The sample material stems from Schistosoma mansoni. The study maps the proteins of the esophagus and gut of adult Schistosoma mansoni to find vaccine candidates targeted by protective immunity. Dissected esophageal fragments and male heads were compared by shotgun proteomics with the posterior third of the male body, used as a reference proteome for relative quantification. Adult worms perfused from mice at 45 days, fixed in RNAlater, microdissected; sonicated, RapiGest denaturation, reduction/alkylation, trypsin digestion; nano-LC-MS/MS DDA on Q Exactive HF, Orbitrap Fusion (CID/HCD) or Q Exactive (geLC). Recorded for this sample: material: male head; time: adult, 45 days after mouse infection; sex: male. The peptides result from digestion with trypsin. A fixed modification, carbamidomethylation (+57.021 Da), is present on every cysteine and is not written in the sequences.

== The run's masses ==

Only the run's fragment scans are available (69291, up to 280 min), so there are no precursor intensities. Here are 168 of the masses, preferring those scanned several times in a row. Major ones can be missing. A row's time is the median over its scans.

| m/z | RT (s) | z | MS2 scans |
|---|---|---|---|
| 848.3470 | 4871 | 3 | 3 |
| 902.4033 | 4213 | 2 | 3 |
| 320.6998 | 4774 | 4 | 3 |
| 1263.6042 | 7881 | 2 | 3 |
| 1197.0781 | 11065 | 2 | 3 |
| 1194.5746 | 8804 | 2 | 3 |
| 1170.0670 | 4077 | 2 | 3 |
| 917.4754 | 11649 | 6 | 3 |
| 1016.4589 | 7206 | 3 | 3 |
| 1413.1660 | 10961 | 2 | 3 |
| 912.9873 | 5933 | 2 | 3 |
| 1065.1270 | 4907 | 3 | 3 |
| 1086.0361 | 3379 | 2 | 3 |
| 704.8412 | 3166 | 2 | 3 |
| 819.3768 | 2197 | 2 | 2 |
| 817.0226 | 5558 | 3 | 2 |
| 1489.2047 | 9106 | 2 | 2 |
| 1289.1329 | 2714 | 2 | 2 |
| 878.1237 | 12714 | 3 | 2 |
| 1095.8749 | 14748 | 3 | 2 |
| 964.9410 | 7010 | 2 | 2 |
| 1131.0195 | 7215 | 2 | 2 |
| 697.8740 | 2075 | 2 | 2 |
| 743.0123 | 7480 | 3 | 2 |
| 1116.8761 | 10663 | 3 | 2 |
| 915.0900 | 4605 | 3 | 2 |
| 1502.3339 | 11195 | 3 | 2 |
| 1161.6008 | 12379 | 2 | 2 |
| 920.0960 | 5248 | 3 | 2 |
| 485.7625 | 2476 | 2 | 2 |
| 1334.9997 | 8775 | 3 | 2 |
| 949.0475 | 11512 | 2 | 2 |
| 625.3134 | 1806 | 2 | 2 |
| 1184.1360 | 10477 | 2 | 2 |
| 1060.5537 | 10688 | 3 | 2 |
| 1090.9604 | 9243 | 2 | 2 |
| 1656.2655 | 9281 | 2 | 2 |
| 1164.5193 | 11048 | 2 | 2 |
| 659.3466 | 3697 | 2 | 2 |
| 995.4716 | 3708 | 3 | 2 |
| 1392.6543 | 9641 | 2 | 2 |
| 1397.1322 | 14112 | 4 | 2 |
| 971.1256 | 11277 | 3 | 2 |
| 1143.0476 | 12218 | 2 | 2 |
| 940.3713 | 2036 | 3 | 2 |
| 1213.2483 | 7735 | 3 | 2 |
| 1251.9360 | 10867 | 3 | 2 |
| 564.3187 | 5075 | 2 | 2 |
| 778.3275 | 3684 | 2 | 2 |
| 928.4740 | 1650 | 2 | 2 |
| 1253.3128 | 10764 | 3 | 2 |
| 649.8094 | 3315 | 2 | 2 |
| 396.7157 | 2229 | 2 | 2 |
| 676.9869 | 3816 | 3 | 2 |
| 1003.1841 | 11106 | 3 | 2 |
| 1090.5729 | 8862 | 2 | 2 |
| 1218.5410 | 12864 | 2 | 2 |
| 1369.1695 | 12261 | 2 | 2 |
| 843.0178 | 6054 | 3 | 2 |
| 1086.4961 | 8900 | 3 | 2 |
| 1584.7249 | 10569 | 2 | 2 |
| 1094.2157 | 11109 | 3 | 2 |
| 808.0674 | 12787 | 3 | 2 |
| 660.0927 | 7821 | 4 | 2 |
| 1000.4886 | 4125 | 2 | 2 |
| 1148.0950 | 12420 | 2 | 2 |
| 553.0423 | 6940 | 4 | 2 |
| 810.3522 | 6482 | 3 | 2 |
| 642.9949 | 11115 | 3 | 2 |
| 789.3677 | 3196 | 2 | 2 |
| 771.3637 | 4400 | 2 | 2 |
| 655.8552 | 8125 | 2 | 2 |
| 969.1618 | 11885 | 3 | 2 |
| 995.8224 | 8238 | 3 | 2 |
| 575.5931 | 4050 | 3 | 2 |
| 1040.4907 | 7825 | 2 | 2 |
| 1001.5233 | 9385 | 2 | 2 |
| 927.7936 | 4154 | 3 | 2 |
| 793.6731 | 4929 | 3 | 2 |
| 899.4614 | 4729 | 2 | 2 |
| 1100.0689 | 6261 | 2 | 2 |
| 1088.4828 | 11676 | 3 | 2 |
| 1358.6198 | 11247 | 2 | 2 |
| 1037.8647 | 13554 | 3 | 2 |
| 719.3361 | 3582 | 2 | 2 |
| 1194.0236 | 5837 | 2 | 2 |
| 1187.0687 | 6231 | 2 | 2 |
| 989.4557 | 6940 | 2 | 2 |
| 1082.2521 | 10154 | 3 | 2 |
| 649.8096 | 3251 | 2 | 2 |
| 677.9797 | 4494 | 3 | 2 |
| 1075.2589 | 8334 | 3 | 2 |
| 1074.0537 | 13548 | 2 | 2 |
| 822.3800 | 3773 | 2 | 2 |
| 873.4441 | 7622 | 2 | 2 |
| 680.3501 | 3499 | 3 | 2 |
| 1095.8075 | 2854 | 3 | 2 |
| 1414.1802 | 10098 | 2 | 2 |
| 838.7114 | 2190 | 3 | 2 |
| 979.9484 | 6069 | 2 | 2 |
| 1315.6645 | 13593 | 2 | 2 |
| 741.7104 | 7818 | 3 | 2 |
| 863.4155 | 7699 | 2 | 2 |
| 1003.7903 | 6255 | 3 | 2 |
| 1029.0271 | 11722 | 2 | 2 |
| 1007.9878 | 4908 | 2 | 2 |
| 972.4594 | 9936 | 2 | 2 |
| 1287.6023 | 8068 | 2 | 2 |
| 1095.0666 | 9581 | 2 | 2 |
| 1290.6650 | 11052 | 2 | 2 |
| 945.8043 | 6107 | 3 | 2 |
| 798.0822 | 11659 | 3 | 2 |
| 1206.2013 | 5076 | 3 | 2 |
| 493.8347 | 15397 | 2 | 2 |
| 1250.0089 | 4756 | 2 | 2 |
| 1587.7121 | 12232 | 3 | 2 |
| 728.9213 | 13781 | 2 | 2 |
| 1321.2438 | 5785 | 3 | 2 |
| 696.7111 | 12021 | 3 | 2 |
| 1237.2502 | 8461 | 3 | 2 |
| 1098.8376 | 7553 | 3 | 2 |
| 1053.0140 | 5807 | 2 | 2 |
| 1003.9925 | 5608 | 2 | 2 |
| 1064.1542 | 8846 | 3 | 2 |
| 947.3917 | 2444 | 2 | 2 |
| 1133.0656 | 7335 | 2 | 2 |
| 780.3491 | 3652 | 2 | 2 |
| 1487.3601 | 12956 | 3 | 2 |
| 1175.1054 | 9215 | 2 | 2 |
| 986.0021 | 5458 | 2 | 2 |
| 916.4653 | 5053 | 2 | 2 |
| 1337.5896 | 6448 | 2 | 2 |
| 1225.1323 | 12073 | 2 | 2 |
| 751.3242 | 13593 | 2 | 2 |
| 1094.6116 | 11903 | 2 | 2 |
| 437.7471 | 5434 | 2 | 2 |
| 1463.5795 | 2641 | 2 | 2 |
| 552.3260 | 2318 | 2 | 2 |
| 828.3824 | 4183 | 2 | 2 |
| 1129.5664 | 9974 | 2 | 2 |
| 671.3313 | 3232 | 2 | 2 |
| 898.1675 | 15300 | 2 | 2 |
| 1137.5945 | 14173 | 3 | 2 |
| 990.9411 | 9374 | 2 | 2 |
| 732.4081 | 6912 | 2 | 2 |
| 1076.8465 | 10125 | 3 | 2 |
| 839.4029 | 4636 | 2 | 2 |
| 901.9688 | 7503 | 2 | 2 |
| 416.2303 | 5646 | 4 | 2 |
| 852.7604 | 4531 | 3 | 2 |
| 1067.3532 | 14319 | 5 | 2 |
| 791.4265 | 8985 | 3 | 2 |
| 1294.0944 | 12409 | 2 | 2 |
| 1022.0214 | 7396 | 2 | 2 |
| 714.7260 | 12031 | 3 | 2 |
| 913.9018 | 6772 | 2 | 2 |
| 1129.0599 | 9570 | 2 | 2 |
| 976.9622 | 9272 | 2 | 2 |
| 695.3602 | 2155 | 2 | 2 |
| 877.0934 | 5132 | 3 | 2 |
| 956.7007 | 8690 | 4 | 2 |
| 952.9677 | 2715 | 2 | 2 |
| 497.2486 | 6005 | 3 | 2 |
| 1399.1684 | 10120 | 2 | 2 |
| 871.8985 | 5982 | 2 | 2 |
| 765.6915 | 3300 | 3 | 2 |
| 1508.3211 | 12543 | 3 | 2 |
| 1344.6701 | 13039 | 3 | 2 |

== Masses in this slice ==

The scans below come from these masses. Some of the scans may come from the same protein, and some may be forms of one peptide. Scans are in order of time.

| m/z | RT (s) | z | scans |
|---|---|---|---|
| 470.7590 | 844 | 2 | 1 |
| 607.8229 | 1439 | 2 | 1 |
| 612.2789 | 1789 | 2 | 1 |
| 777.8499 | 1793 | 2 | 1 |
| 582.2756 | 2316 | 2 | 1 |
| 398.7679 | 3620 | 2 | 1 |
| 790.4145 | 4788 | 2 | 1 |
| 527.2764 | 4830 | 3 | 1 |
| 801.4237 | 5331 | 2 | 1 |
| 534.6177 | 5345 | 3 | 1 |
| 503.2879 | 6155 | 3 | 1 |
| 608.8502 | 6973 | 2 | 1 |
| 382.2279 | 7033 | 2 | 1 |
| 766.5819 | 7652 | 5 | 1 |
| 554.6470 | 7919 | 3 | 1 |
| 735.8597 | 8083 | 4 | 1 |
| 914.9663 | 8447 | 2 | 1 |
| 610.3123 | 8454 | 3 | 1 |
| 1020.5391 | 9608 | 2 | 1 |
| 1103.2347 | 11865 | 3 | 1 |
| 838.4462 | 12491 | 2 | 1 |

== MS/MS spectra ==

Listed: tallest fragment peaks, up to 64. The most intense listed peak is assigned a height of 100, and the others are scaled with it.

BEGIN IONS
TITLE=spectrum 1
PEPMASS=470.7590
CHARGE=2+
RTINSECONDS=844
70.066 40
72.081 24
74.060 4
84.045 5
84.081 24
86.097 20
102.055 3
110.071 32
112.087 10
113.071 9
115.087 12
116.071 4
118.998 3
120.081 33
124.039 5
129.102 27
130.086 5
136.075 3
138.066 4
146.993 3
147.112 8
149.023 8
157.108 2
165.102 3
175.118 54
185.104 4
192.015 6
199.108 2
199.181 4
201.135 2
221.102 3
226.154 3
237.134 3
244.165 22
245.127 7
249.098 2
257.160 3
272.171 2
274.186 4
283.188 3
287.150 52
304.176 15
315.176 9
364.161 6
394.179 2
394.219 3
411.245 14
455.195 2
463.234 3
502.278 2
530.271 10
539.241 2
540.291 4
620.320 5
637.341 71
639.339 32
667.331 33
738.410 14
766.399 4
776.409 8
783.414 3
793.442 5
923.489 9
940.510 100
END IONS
Labelled peaks:
y_1	175.12
y_2	274.19
y_3	411.25
y_4	540.29
y_5	637.34
y_6	793.44
b_2	304.18
b_4	530.27
b_5	667.33
b_6	766.40
y_1-H2O	157.11
y_2-NH3	257.16
y_3-NH3	394.22
y_5-NH3	620.32
y_6-NH3	776.41
b_2-NH3	287.15
a_4	502.28
a_5	639.34
precursor	940.51
internal HV	237.13
internal PEH	364.16
immonium P	70.07
immonium V	72.08
immonium E-H2O	84.05
immonium E	102.06
immonium H	110.07
immonium R-NH3	112.09
immonium F	120.08
Ranked matches:
* FRPEHVR (0.99)

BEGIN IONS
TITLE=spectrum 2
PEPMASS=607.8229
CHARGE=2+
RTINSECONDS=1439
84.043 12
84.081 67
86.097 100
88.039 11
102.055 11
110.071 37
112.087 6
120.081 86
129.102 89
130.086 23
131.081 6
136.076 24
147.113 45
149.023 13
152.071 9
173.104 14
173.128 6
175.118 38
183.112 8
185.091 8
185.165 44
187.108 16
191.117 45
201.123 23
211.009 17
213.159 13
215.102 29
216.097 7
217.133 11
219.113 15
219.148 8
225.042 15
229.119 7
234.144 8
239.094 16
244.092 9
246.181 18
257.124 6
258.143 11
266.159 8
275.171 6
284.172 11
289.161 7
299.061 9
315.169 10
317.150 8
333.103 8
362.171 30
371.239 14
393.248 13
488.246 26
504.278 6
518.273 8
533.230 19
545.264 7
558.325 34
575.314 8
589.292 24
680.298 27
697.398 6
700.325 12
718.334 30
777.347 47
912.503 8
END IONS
Labelled peaks:
y_1	147.11
y_2	275.17
y_5	558.33
b_2	213.16
y_1-H2O	129.10
y_1-NH3	130.09
y_2-NH3	258.14
a_2	185.17
internal VNT	315.17
immonium K-NH3	84.08
immonium L/I	86.10
immonium D	88.04
Ranked matches:
* LVNTNDPSVQK (0.90)

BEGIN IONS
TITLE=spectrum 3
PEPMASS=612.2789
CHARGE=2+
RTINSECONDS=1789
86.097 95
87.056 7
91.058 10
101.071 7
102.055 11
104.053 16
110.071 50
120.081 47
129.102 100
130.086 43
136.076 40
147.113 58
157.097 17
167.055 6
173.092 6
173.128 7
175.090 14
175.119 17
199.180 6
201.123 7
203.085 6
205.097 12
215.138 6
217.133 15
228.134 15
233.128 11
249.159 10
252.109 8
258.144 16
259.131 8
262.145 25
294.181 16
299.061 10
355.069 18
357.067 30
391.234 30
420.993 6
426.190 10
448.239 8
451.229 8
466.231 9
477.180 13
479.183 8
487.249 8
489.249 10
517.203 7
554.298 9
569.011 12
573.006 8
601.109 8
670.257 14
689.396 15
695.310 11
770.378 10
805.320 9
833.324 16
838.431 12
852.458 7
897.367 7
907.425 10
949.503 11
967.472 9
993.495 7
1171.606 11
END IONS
Labelled peaks:
y_1	147.11
y_2	294.18
y_3	391.23
y_4	554.30
y_6	770.38
y_7	907.43
b_2	203.09
b_6	670.26
b_7	833.32
y_1-H2O	129.10
y_1-NH3	130.09
a_2	175.09
internal HSEY	517.20
immonium N	87.06
immonium E	102.06
immonium M	104.05
immonium H	110.07
immonium F	120.08
immonium Y	136.08
Ranked matches:
* MANHSEYPFK (0.99)

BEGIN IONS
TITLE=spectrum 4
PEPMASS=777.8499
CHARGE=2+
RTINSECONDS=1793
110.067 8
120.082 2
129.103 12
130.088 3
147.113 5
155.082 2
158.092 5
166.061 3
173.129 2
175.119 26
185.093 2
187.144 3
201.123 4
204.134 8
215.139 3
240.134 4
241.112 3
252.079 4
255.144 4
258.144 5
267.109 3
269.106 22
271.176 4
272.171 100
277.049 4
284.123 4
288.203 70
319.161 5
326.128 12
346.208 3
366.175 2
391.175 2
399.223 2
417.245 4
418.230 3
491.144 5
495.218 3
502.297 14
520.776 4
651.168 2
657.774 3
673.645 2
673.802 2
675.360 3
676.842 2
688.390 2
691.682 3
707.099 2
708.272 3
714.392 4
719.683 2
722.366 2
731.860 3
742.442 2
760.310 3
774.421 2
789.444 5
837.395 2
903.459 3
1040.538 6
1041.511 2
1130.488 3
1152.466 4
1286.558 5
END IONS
Labelled peaks:
y_1	175.12
y_2	272.17
b_2	269.11
b_3	326.13
y_1-NH3	158.09
y_2-NH3	255.14
a_2	241.11
Ranked matches:
* MHGVNENTGEVDPR (0.90)

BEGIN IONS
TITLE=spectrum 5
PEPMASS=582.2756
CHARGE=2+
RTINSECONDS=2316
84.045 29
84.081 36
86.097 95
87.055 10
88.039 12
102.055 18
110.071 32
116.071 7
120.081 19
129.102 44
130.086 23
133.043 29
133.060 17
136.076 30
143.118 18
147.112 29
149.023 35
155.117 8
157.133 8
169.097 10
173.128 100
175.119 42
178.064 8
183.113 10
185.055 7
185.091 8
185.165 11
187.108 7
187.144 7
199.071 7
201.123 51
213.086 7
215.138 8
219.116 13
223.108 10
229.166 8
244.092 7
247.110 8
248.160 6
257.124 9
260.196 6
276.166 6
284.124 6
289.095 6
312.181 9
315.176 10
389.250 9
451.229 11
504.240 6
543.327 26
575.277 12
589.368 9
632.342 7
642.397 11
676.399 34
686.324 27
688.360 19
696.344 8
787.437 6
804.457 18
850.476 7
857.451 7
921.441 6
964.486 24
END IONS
Labelled peaks:
y_1	147.11
y_2	248.16
y_6	676.40
b_2	244.09
y_1-H2O	129.10
y_1-NH3	130.09
a_1	87.06
immonium E-H2O	84.05
immonium K-NH3	84.08
immonium L/I	86.10
immonium D	88.04
immonium E	102.06
Ranked matches:
* NEDEDLSITK (0.55)

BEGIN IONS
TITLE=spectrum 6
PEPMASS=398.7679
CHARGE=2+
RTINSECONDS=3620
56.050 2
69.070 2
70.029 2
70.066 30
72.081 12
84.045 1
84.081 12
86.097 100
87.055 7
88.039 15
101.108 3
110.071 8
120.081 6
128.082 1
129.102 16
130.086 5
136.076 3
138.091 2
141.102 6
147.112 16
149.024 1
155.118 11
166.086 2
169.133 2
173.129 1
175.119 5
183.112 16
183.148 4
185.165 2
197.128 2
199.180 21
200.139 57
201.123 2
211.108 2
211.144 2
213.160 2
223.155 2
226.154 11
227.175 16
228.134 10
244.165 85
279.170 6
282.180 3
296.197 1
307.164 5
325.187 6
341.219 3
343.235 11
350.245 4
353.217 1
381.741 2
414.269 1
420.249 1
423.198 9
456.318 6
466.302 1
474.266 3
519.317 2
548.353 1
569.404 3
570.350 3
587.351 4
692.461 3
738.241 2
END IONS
Labelled peaks:
y_1	147.11
y_2	244.17
y_3	343.24
y_4	456.32
y_5	569.40
b_2	228.13
b_3	341.22
y_1-H2O	129.10
y_1-NH3	130.09
y_2-H2O	226.15
b_2-NH3	211.11
a_1	87.06
a_2	200.14
internal VP-CO	169.13
internal IV-CO	185.17
internal VP	197.13
internal LI-CO	199.18
internal IV	213.16
internal LI	227.18
immonium P	70.07
immonium V	72.08
immonium K-NH3	84.08
immonium L/I	86.10
immonium K	101.11
Ranked matches:
* NLIIVPK (0.98)

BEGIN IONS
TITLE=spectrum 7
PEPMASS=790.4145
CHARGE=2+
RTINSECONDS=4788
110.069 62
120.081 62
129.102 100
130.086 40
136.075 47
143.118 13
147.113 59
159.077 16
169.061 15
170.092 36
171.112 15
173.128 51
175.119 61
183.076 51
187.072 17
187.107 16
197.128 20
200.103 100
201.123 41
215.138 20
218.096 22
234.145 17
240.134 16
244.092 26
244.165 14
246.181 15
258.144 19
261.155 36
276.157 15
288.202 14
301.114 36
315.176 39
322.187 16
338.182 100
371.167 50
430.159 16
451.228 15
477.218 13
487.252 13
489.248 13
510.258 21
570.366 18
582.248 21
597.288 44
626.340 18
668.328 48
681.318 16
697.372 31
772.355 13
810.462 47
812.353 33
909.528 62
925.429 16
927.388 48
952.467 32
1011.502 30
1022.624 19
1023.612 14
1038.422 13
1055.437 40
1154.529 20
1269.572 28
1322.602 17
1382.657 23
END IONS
Labelled peaks:
y_1	175.12
y_5	626.34
y_6	697.37
y_7	810.46
y_8	909.53
y_9	1022.62
b_2	187.07
b_3	301.11
b_4	430.16
b_2-H2O	169.06
a_2	159.08
immonium H	110.07
Ranked matches:
* DANEQLVLAHVTNR (0.99)

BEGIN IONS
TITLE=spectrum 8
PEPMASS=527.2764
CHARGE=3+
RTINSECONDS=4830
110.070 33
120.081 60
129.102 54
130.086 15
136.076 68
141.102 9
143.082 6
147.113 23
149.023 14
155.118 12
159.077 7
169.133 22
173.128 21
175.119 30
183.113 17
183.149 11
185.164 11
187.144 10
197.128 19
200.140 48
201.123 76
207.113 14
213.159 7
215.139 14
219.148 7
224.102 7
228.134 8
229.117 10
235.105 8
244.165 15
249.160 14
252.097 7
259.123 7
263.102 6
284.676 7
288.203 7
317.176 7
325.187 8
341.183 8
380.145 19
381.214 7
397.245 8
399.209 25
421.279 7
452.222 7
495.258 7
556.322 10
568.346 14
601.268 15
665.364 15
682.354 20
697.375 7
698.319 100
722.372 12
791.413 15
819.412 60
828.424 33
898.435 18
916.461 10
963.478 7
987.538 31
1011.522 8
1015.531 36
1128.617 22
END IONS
Labelled peaks:
y_1	175.12
y_6	697.38
a_2	159.08
immonium H	110.07
Ranked matches:
* DANEQLVLAHVTNR (0.60)
* NGPVTVITVPSDHSR with an M+1 precursor (0.20)
Different peptides fit this precursor.

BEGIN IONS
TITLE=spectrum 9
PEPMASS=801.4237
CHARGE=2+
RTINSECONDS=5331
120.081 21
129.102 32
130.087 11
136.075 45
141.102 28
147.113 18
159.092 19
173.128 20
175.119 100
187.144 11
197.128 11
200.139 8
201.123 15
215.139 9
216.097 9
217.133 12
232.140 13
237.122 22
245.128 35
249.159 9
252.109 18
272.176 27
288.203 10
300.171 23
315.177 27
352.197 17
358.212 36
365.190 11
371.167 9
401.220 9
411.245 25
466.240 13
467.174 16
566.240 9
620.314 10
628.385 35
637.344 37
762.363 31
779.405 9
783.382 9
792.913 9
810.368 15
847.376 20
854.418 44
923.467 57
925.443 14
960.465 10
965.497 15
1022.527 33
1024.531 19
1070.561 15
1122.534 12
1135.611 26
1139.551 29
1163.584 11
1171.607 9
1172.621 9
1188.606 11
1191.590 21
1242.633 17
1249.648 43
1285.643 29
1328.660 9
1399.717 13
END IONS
Relative to scan 1, the neutral mass is about 661.33 Da heavier. Recurring here: that scan's y_1, y_3 and y_5. Shifted by that mass: scan 1's b_2 to 965.50 (b_7 here), b_4 to 1191.59 (b_9 here), b_5 to 1328.66 (b_10 here).
Labelled peaks:
y_1	175.12
y_3	411.25
y_5	637.34
b_2	300.17
b_7	965.50
b_9	1191.59
b_10	1328.66
y_5-NH3	620.31
y_8-NH3	1070.56
y_9-NH3	1171.61
y_10-NH3	1285.64
a_2	272.18
precursor-NH3++	792.91
immonium F	120.08
immonium W	159.09
Ranked matches:
* LWNTFFRPEHVR (0.99)

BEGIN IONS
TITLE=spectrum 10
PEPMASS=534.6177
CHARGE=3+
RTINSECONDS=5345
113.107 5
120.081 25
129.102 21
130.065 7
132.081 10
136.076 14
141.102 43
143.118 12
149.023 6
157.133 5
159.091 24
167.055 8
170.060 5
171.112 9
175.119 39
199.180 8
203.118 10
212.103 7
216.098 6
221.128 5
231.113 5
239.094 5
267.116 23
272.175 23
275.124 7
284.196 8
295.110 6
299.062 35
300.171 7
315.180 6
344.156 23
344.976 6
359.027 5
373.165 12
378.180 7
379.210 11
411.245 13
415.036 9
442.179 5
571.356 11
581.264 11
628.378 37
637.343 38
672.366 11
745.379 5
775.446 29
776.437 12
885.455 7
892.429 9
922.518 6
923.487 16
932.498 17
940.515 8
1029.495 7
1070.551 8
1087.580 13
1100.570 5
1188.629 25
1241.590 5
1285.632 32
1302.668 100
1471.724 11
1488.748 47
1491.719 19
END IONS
Same neutral mass as scan 9, at another charge and at about the same time. Recurring here: that scan's b_2, y_1, y_3 and y_5.
Labelled peaks:
y_1	175.12
y_3	411.25
y_5	637.34
y_7	940.52
y_8	1087.58
y_9	1188.63
y_10	1302.67
y_11	1488.75
b_2	300.17
y_7-NH3	923.49
y_8-NH3	1070.55
y_10-NH3	1285.63
y_11-NH3	1471.72
a_2	272.18
internal NT	216.10
immonium F	120.08
immonium W	159.09
Ranked matches:
* LWNTFFRPEHVR (0.99)

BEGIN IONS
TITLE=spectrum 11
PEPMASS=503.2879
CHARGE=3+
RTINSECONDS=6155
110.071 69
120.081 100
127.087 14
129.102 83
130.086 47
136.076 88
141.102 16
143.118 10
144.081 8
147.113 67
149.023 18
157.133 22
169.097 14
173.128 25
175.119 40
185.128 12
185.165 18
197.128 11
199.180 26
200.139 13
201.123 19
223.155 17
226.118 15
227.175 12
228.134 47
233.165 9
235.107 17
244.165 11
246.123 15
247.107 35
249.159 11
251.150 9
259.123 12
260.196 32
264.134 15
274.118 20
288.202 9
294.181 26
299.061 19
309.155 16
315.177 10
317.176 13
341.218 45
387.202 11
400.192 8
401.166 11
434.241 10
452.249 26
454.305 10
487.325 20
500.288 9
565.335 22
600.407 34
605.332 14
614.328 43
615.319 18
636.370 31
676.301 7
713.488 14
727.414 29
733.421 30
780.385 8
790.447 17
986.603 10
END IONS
Labelled peaks:
y_1	147.11
y_2	294.18
y_4	452.25
y_5	565.34
y_6	636.37
y_7	733.42
y_8	790.45
b_5	605.33
y_1-H2O	129.10
y_1-NH3	130.09
y_4-H2O	434.24
internal GPA	226.12
immonium F	120.08
immonium Y	136.08
Ranked matches:
* YKEALLGPALGTFK (0.99)

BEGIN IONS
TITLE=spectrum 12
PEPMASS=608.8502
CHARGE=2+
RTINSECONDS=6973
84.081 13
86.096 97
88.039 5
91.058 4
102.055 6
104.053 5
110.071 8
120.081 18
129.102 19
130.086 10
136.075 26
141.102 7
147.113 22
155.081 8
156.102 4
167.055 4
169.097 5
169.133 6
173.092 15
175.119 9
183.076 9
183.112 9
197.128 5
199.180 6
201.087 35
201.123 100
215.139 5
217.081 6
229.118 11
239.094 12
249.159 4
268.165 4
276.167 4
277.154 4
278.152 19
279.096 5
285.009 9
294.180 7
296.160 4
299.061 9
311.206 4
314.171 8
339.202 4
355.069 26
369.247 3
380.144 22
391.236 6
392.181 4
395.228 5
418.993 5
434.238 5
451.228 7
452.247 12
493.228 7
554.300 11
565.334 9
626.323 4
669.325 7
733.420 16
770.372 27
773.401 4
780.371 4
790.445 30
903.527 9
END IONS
Relative to scan 11, this peptide measures about 291.16 Da lighter. Recurring here: scan 11's y_1, y_2, y_4, y_5, y_7 and y_8. Shifted by that mass: scan 11's b_5 to 314.17 (b_3 here).
Labelled peaks:
y_1	147.11
y_2	294.18
y_3	395.23
y_4	452.25
y_5	565.33
y_7	733.42
y_8	790.45
y_9	903.53
b_2	201.09
b_3	314.17
y_1-H2O	129.10
y_1-NH3	130.09
y_2-NH3	277.15
y_4-H2O	434.24
b_2-H2O	183.08
b_3-H2O	296.16
a_1	102.06
a_2	173.09
internal PA-CO	141.10
internal GP	155.08
internal PA	169.10
internal LGP	268.17
internal LGPA	339.20
immonium K-NH3	84.08
immonium L/I	86.10
immonium F	120.08
Ranked matches:
* EALLGPALGTFK (0.99)

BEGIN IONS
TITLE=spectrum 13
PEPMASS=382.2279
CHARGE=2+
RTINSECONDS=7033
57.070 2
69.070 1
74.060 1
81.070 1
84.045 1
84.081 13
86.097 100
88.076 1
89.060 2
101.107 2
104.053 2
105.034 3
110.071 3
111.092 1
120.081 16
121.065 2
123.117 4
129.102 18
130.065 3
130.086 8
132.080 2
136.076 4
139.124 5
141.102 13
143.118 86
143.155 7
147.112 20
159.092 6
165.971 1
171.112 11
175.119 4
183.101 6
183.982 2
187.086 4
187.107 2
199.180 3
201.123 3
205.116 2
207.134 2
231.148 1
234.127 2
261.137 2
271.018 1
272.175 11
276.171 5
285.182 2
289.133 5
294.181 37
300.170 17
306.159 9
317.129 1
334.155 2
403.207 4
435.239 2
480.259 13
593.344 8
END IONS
Labelled peaks: nothing assigned
Ranked matches: unassigned

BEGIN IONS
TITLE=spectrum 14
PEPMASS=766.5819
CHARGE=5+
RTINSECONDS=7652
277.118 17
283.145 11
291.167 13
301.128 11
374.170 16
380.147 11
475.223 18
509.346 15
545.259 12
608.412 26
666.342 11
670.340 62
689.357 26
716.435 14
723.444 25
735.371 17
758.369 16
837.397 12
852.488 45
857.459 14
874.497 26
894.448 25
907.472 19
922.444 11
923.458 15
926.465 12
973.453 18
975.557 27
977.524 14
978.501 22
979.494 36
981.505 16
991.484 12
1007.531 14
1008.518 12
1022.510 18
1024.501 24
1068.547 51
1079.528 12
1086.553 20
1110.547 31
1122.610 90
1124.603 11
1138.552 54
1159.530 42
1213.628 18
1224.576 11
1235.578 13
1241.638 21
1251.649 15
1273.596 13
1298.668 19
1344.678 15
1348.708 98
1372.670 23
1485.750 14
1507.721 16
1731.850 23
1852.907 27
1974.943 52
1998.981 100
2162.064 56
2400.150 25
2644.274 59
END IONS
Labelled peaks:
y_6	670.34
y_9	973.45
y_10	1159.53
y_21	2400.15
y_23	2644.27
b_5	509.35
b_6	608.41
b_7	723.44
b_8	852.49
b_10	1086.55
b_9-H2O	981.51
b_10-H2O	1068.55
b_12-H2O	1298.67
b_14-NH3++	735.37
Ranked matches:
* KGPILVDEM(+15.99)SVMLGNFRPQGHPHIWTSDPEEAPK (0.90)

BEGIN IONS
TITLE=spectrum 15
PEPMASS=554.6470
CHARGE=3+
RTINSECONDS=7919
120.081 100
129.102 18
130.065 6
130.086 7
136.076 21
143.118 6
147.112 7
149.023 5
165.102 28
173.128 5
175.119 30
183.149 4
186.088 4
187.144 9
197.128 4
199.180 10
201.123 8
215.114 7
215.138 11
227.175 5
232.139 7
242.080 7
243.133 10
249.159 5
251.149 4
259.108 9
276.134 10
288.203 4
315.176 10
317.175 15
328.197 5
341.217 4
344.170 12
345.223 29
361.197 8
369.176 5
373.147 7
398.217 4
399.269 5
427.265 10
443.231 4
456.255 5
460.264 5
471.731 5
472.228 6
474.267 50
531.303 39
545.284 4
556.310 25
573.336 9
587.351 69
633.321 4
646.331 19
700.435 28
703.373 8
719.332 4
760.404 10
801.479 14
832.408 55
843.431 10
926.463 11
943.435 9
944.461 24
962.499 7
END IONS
Labelled peaks:
y_1	175.12
y_2	232.14
y_3	345.22
y_4	474.27
y_5	587.35
y_6	700.44
y_7	801.48
b_5	427.27
b_6	556.31
b_7	703.37
b_8	760.40
b_10	962.50
y_2-NH3	215.11
y_3-NH3	328.20
y_4-H2O	456.26
b_9-H2O	843.43
a_5	399.27
internal GGA	186.09
internal TL-CO	187.14
internal TL-H2O	197.13
internal LI-CO	199.18
internal TL	215.14
internal LI	227.18
internal IE	243.13
immonium F	120.08
Ranked matches:
* KGGAIEFGTTLIELGR (0.99)

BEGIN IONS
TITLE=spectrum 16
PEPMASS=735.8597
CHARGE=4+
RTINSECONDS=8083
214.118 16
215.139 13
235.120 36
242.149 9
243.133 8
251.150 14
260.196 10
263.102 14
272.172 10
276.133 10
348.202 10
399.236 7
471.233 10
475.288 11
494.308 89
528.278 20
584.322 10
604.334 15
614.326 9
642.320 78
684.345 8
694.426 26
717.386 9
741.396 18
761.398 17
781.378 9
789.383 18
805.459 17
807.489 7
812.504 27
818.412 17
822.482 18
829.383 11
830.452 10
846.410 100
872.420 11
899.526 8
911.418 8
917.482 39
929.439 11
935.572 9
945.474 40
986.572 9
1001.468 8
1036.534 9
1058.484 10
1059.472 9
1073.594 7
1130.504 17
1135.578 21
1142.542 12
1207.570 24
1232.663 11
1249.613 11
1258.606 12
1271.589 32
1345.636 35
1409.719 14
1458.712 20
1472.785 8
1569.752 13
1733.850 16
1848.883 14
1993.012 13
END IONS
Labelled peaks:
y_4	475.29
y_5	604.33
y_6	741.40
y_7	872.42
y_8	1001.47
y_9	1130.50
y_10	1258.61
y_11	1345.64
y_12	1458.71
y_14	1733.85
y_15	1848.88
y_21++	1271.59
b_3	399.24
b_4	528.28
b_5	642.32
b_6	789.38
b_7	846.41
b_8	945.47
b_10	1207.57
y_13-NH3	1569.75
b_7-NH3	829.38
a_5	614.33
a_7	818.41
a_8	917.48
internal IE-CO	215.14
internal QL	242.15
internal IE	243.13
internal FD	263.10
internal FQ	276.13
Ranked matches:
* RIEENFGVFDFQLSKEEMHELNTK (0.99)

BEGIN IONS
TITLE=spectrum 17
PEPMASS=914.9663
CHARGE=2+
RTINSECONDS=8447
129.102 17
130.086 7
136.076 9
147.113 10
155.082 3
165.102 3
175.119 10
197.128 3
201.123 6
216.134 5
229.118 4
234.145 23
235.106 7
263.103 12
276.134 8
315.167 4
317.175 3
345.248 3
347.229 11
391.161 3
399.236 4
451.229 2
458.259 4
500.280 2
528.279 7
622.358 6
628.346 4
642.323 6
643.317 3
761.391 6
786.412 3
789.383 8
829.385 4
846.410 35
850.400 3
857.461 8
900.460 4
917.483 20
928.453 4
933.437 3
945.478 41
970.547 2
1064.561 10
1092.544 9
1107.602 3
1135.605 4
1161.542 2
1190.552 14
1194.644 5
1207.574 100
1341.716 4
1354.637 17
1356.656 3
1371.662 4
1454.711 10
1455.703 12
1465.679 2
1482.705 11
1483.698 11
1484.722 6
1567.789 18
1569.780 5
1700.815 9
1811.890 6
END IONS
Against scan 16, this peptide measures about 1111.49 Da lighter. Shared peaks include that scan's b_3, b_4, b_5, b_6, b_7, b_8 and b_10. Shifted by that mass: scan 16's y_10 to 147.11 (y_1 here), y_11 to 234.15 (y_2 here), y_12 to 347.23 (y_3 here), y_14 to 622.36 (y_5 here).
Labelled peaks:
y_1	147.11
y_2	234.15
y_3	347.23
y_5	622.36
b_3	399.24
b_4	528.28
b_5	642.32
b_6	789.38
b_7	846.41
b_8	945.48
b_9	1092.54
b_10	1207.57
b_11	1354.64
b_12	1482.71
y_1-H2O	129.10
y_1-NH3	130.09
y_2-H2O	216.13
y_4-NH3	458.26
b_7-NH3	829.39
b_8-NH3	928.45
b_10-NH3	1190.55
b_12-NH3	1465.68
a_4	500.28
a_6	761.39
a_8	917.48
a_12	1454.71
internal LS	201.12
internal FD-CO	235.11
internal FD	263.10
internal FQ	276.13
internal ENF	391.16
a_12 iso1	1455.70
b_12 iso1	1483.70
Ranked matches:
* RIEENFGVFDFQLSK (0.99)

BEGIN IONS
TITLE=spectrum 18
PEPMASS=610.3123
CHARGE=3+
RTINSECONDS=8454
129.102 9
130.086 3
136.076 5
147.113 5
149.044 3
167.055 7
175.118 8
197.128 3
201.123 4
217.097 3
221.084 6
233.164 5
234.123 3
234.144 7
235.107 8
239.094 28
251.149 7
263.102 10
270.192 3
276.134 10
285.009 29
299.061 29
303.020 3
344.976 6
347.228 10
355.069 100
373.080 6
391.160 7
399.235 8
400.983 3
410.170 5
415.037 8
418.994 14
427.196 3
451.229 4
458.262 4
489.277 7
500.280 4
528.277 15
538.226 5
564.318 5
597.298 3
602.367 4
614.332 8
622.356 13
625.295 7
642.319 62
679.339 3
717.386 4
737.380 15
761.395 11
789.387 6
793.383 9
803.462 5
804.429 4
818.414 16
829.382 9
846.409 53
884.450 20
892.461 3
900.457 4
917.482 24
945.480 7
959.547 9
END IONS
The same neutral mass as scan 17, in a different charge state and at about the same time. The peaks in common include scan 17's b_5, b_6, b_7, b_8, y_1, y_2, y_3 and y_5.
Labelled peaks:
y_1	147.11
y_2	234.14
y_3	347.23
y_5	622.36
y_6	737.38
y_7	884.45
b_2	270.19
b_3	399.24
b_4	528.28
b_5	642.32
b_6	789.39
b_7	846.41
b_8	945.48
y_1-H2O	129.10
y_1-NH3	130.09
y_4-NH3	458.26
b_5-NH3	625.30
b_7-NH3	829.38
a_4	500.28
a_6	761.40
a_7	818.41
a_8	917.48
internal ENF	391.16
internal FDF	410.17
internal FDFQ	538.23
Ranked matches:
* RIEENFGVFDFQLSK (0.99)

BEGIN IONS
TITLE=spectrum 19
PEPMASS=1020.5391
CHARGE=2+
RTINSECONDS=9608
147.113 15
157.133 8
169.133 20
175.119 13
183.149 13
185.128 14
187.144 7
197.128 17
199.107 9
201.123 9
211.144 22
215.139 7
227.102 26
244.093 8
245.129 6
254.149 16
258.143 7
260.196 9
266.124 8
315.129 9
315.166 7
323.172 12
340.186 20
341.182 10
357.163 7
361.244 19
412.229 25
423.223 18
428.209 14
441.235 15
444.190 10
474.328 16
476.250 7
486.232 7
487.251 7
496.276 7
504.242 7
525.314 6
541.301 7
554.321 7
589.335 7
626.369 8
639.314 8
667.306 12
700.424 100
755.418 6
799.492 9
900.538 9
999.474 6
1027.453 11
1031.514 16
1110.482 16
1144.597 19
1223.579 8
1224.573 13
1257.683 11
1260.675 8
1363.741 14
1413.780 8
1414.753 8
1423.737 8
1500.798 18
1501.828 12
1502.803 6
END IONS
Labelled peaks:
y_1	147.11
y_2	260.20
y_3	361.24
y_4	474.33
y_6	700.42
y_7	799.49
y_8	900.54
y_11	1260.68
y_12	1423.74
b_2	211.14
b_9	1027.45
b_11-H2O	1223.58
a_2	183.15
internal PVG	254.15
internal PEI	340.19
internal PVGS	341.18
internal PEIT	441.24
internal PVGSY	504.24
internal PEITL	554.32
internal PVGSYY	667.31
Ranked matches:
* IPVGSYYSCLTVPEITLK (0.99)

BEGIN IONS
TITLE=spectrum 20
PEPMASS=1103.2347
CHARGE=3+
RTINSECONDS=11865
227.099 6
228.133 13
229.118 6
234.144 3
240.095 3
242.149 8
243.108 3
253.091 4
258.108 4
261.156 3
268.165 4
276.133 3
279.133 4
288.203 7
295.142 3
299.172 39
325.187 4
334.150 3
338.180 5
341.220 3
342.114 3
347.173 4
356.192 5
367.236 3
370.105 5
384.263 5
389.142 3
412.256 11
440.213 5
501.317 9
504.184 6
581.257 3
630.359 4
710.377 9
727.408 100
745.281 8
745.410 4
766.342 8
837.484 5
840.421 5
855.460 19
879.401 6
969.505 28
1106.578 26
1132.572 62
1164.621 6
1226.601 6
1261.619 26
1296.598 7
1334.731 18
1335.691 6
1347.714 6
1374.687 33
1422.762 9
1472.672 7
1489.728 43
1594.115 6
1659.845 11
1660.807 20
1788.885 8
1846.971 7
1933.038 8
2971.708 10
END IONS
Labelled peaks:
y_2	261.16
b_2	228.13
b_3	299.17
b_4	412.26
b_13	1422.76
b_21++	1132.57
a_4	384.26
Ranked matches:
* VQALVAHTIESCLDSLSSNHTEDGKLKLNK (0.55)
Probably mixed in: LANLQVAFQLAHDVEGIDLEYNQPENVLR, 3+, precursor 1103.57. Ions: y_2 288.20, y_4 501.32, y_5 630.36, y_6 727.41, y_10 1261.62, y_12 1489.73, y_14 1659.85, y_15 1788.89

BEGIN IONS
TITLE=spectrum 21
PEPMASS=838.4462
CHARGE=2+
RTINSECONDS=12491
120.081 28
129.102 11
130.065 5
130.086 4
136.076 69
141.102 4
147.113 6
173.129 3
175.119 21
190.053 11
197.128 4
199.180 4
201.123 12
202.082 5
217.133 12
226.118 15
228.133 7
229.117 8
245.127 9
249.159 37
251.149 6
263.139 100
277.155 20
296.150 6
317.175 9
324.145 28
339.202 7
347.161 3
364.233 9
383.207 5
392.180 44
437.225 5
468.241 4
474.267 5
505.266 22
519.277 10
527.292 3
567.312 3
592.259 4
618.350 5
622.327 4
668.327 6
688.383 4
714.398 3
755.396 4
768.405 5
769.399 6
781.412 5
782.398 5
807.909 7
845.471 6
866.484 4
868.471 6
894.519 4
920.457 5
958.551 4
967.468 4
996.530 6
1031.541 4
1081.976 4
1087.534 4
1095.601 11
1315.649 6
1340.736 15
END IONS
Labelled peaks:
y_2	263.14
y_6	782.40
b_2	277.16
b_3	392.18
b_4	505.27
b_5	668.33
b_6	781.41
y_2-H2O	245.13
a_2	249.16
internal PV	197.13
internal LD-CO	201.12
internal LD	229.12
internal IH	251.15
internal HW-CO	296.15
internal HW	324.15
internal LIH	364.23
internal WPV	383.21
immonium F	120.08
immonium Y	136.08
Ranked matches:
* YLDLYLIHWPVPF (0.99)

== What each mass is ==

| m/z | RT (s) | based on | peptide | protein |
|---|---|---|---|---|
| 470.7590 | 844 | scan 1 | FRPEHVR | Aldo-keto reductase, putative (G4LXS0) |
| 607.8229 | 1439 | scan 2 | LVNTNDPSVQK | DUF2012 domain-containing protein (A0A3Q0KGP0) |
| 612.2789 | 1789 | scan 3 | MANHSEYPFK | Aldo-keto reductase, putative (G4LXS0) |
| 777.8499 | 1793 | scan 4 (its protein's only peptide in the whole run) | MHGVNENTGEVDPR | UBC core domain-containing protein (A0A913KUU4) (rests on one peptide) |
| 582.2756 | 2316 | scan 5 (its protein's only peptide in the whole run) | NEDEDLSITK (uncertain) | DUF862 domain-containing protein (A0A3Q0KBP8), if the peptide is right (rests on one peptide) |
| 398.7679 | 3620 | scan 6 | NLIIVPK | Aldo-keto reductase, putative (G4LXS0) |
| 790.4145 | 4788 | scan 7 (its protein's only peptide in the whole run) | DANEQLVLAHVTNR | Zinc transporter 6 (A0A5K4F4J7) (rests on one peptide) |
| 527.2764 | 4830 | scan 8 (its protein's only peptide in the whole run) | DANEQLVLAHVTNR (uncertain) | Zinc transporter 6 (A0A5K4F4J7), if the peptide is right (rests on one peptide) |
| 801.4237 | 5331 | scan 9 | LWNTFFRPEHVR | Aldo-keto reductase, putative (G4LXS0) |
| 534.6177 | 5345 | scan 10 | LWNTFFRPEHVR | Aldo-keto reductase, putative (G4LXS0) |
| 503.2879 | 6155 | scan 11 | YKEALLGPALGTFK | Rho GDP-dissociation inhibitor-related (G4VK76) |
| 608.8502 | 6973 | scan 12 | EALLGPALGTFK | Rho GDP-dissociation inhibitor-related (G4VK76) |
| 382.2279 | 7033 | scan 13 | unlabelled | - |
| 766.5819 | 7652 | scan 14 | KGPILVDEM(+15.99)SVMLGNFRPQGHPHIWTSDPEEAPK | Rho GDP-dissociation inhibitor-related (G4VK76) |
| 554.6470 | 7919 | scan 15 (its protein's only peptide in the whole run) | KGGAIEFGTTLIELGR | Putative ww domain-binding protein 2 (WBP-2) (A0A3Q0KEK9) (rests on one peptide) |
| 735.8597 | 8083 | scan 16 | RIEENFGVFDFQLSKEEMHELNTK | Aldo-keto reductase, putative (G4LXS0) |
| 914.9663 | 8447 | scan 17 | RIEENFGVFDFQLSK | Aldo-keto reductase, putative (G4LXS0) |
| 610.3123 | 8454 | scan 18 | RIEENFGVFDFQLSK | Aldo-keto reductase, putative (G4LXS0) |
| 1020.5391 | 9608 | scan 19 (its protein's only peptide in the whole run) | IPVGSYYSCLTVPEITLK | Lysosome-associated membrane glycoprotein 1 (A0A5K4EUX3) (rests on one peptide) |
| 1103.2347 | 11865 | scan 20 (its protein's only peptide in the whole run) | VQALVAHTIESCLDSLSSNHTEDGKLKLNK (uncertain) | SPATA6 domain-containing protein (A0A5K4FBK3), if the peptide is right (rests on one peptide) |
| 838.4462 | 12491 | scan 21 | YLDLYLIHWPVPF | Aldo-keto reductase, putative (G4LXS0) |

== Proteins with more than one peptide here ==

- Scans 1, 3, 6, 9, 10, 16, 17, 18 and 21: 7 peptides of Aldo-keto reductase, putative (G4LXS0). These scans cover residues 78-89, 103-115, 251-257, 263-286 and 298-307 of its 310 residues.
- Scans 11, 12 and 14: 3 peptides of Rho GDP-dissociation inhibitor-related (G4VK76). These scans cover residues 43-56 and 129-162 of its 200 residues.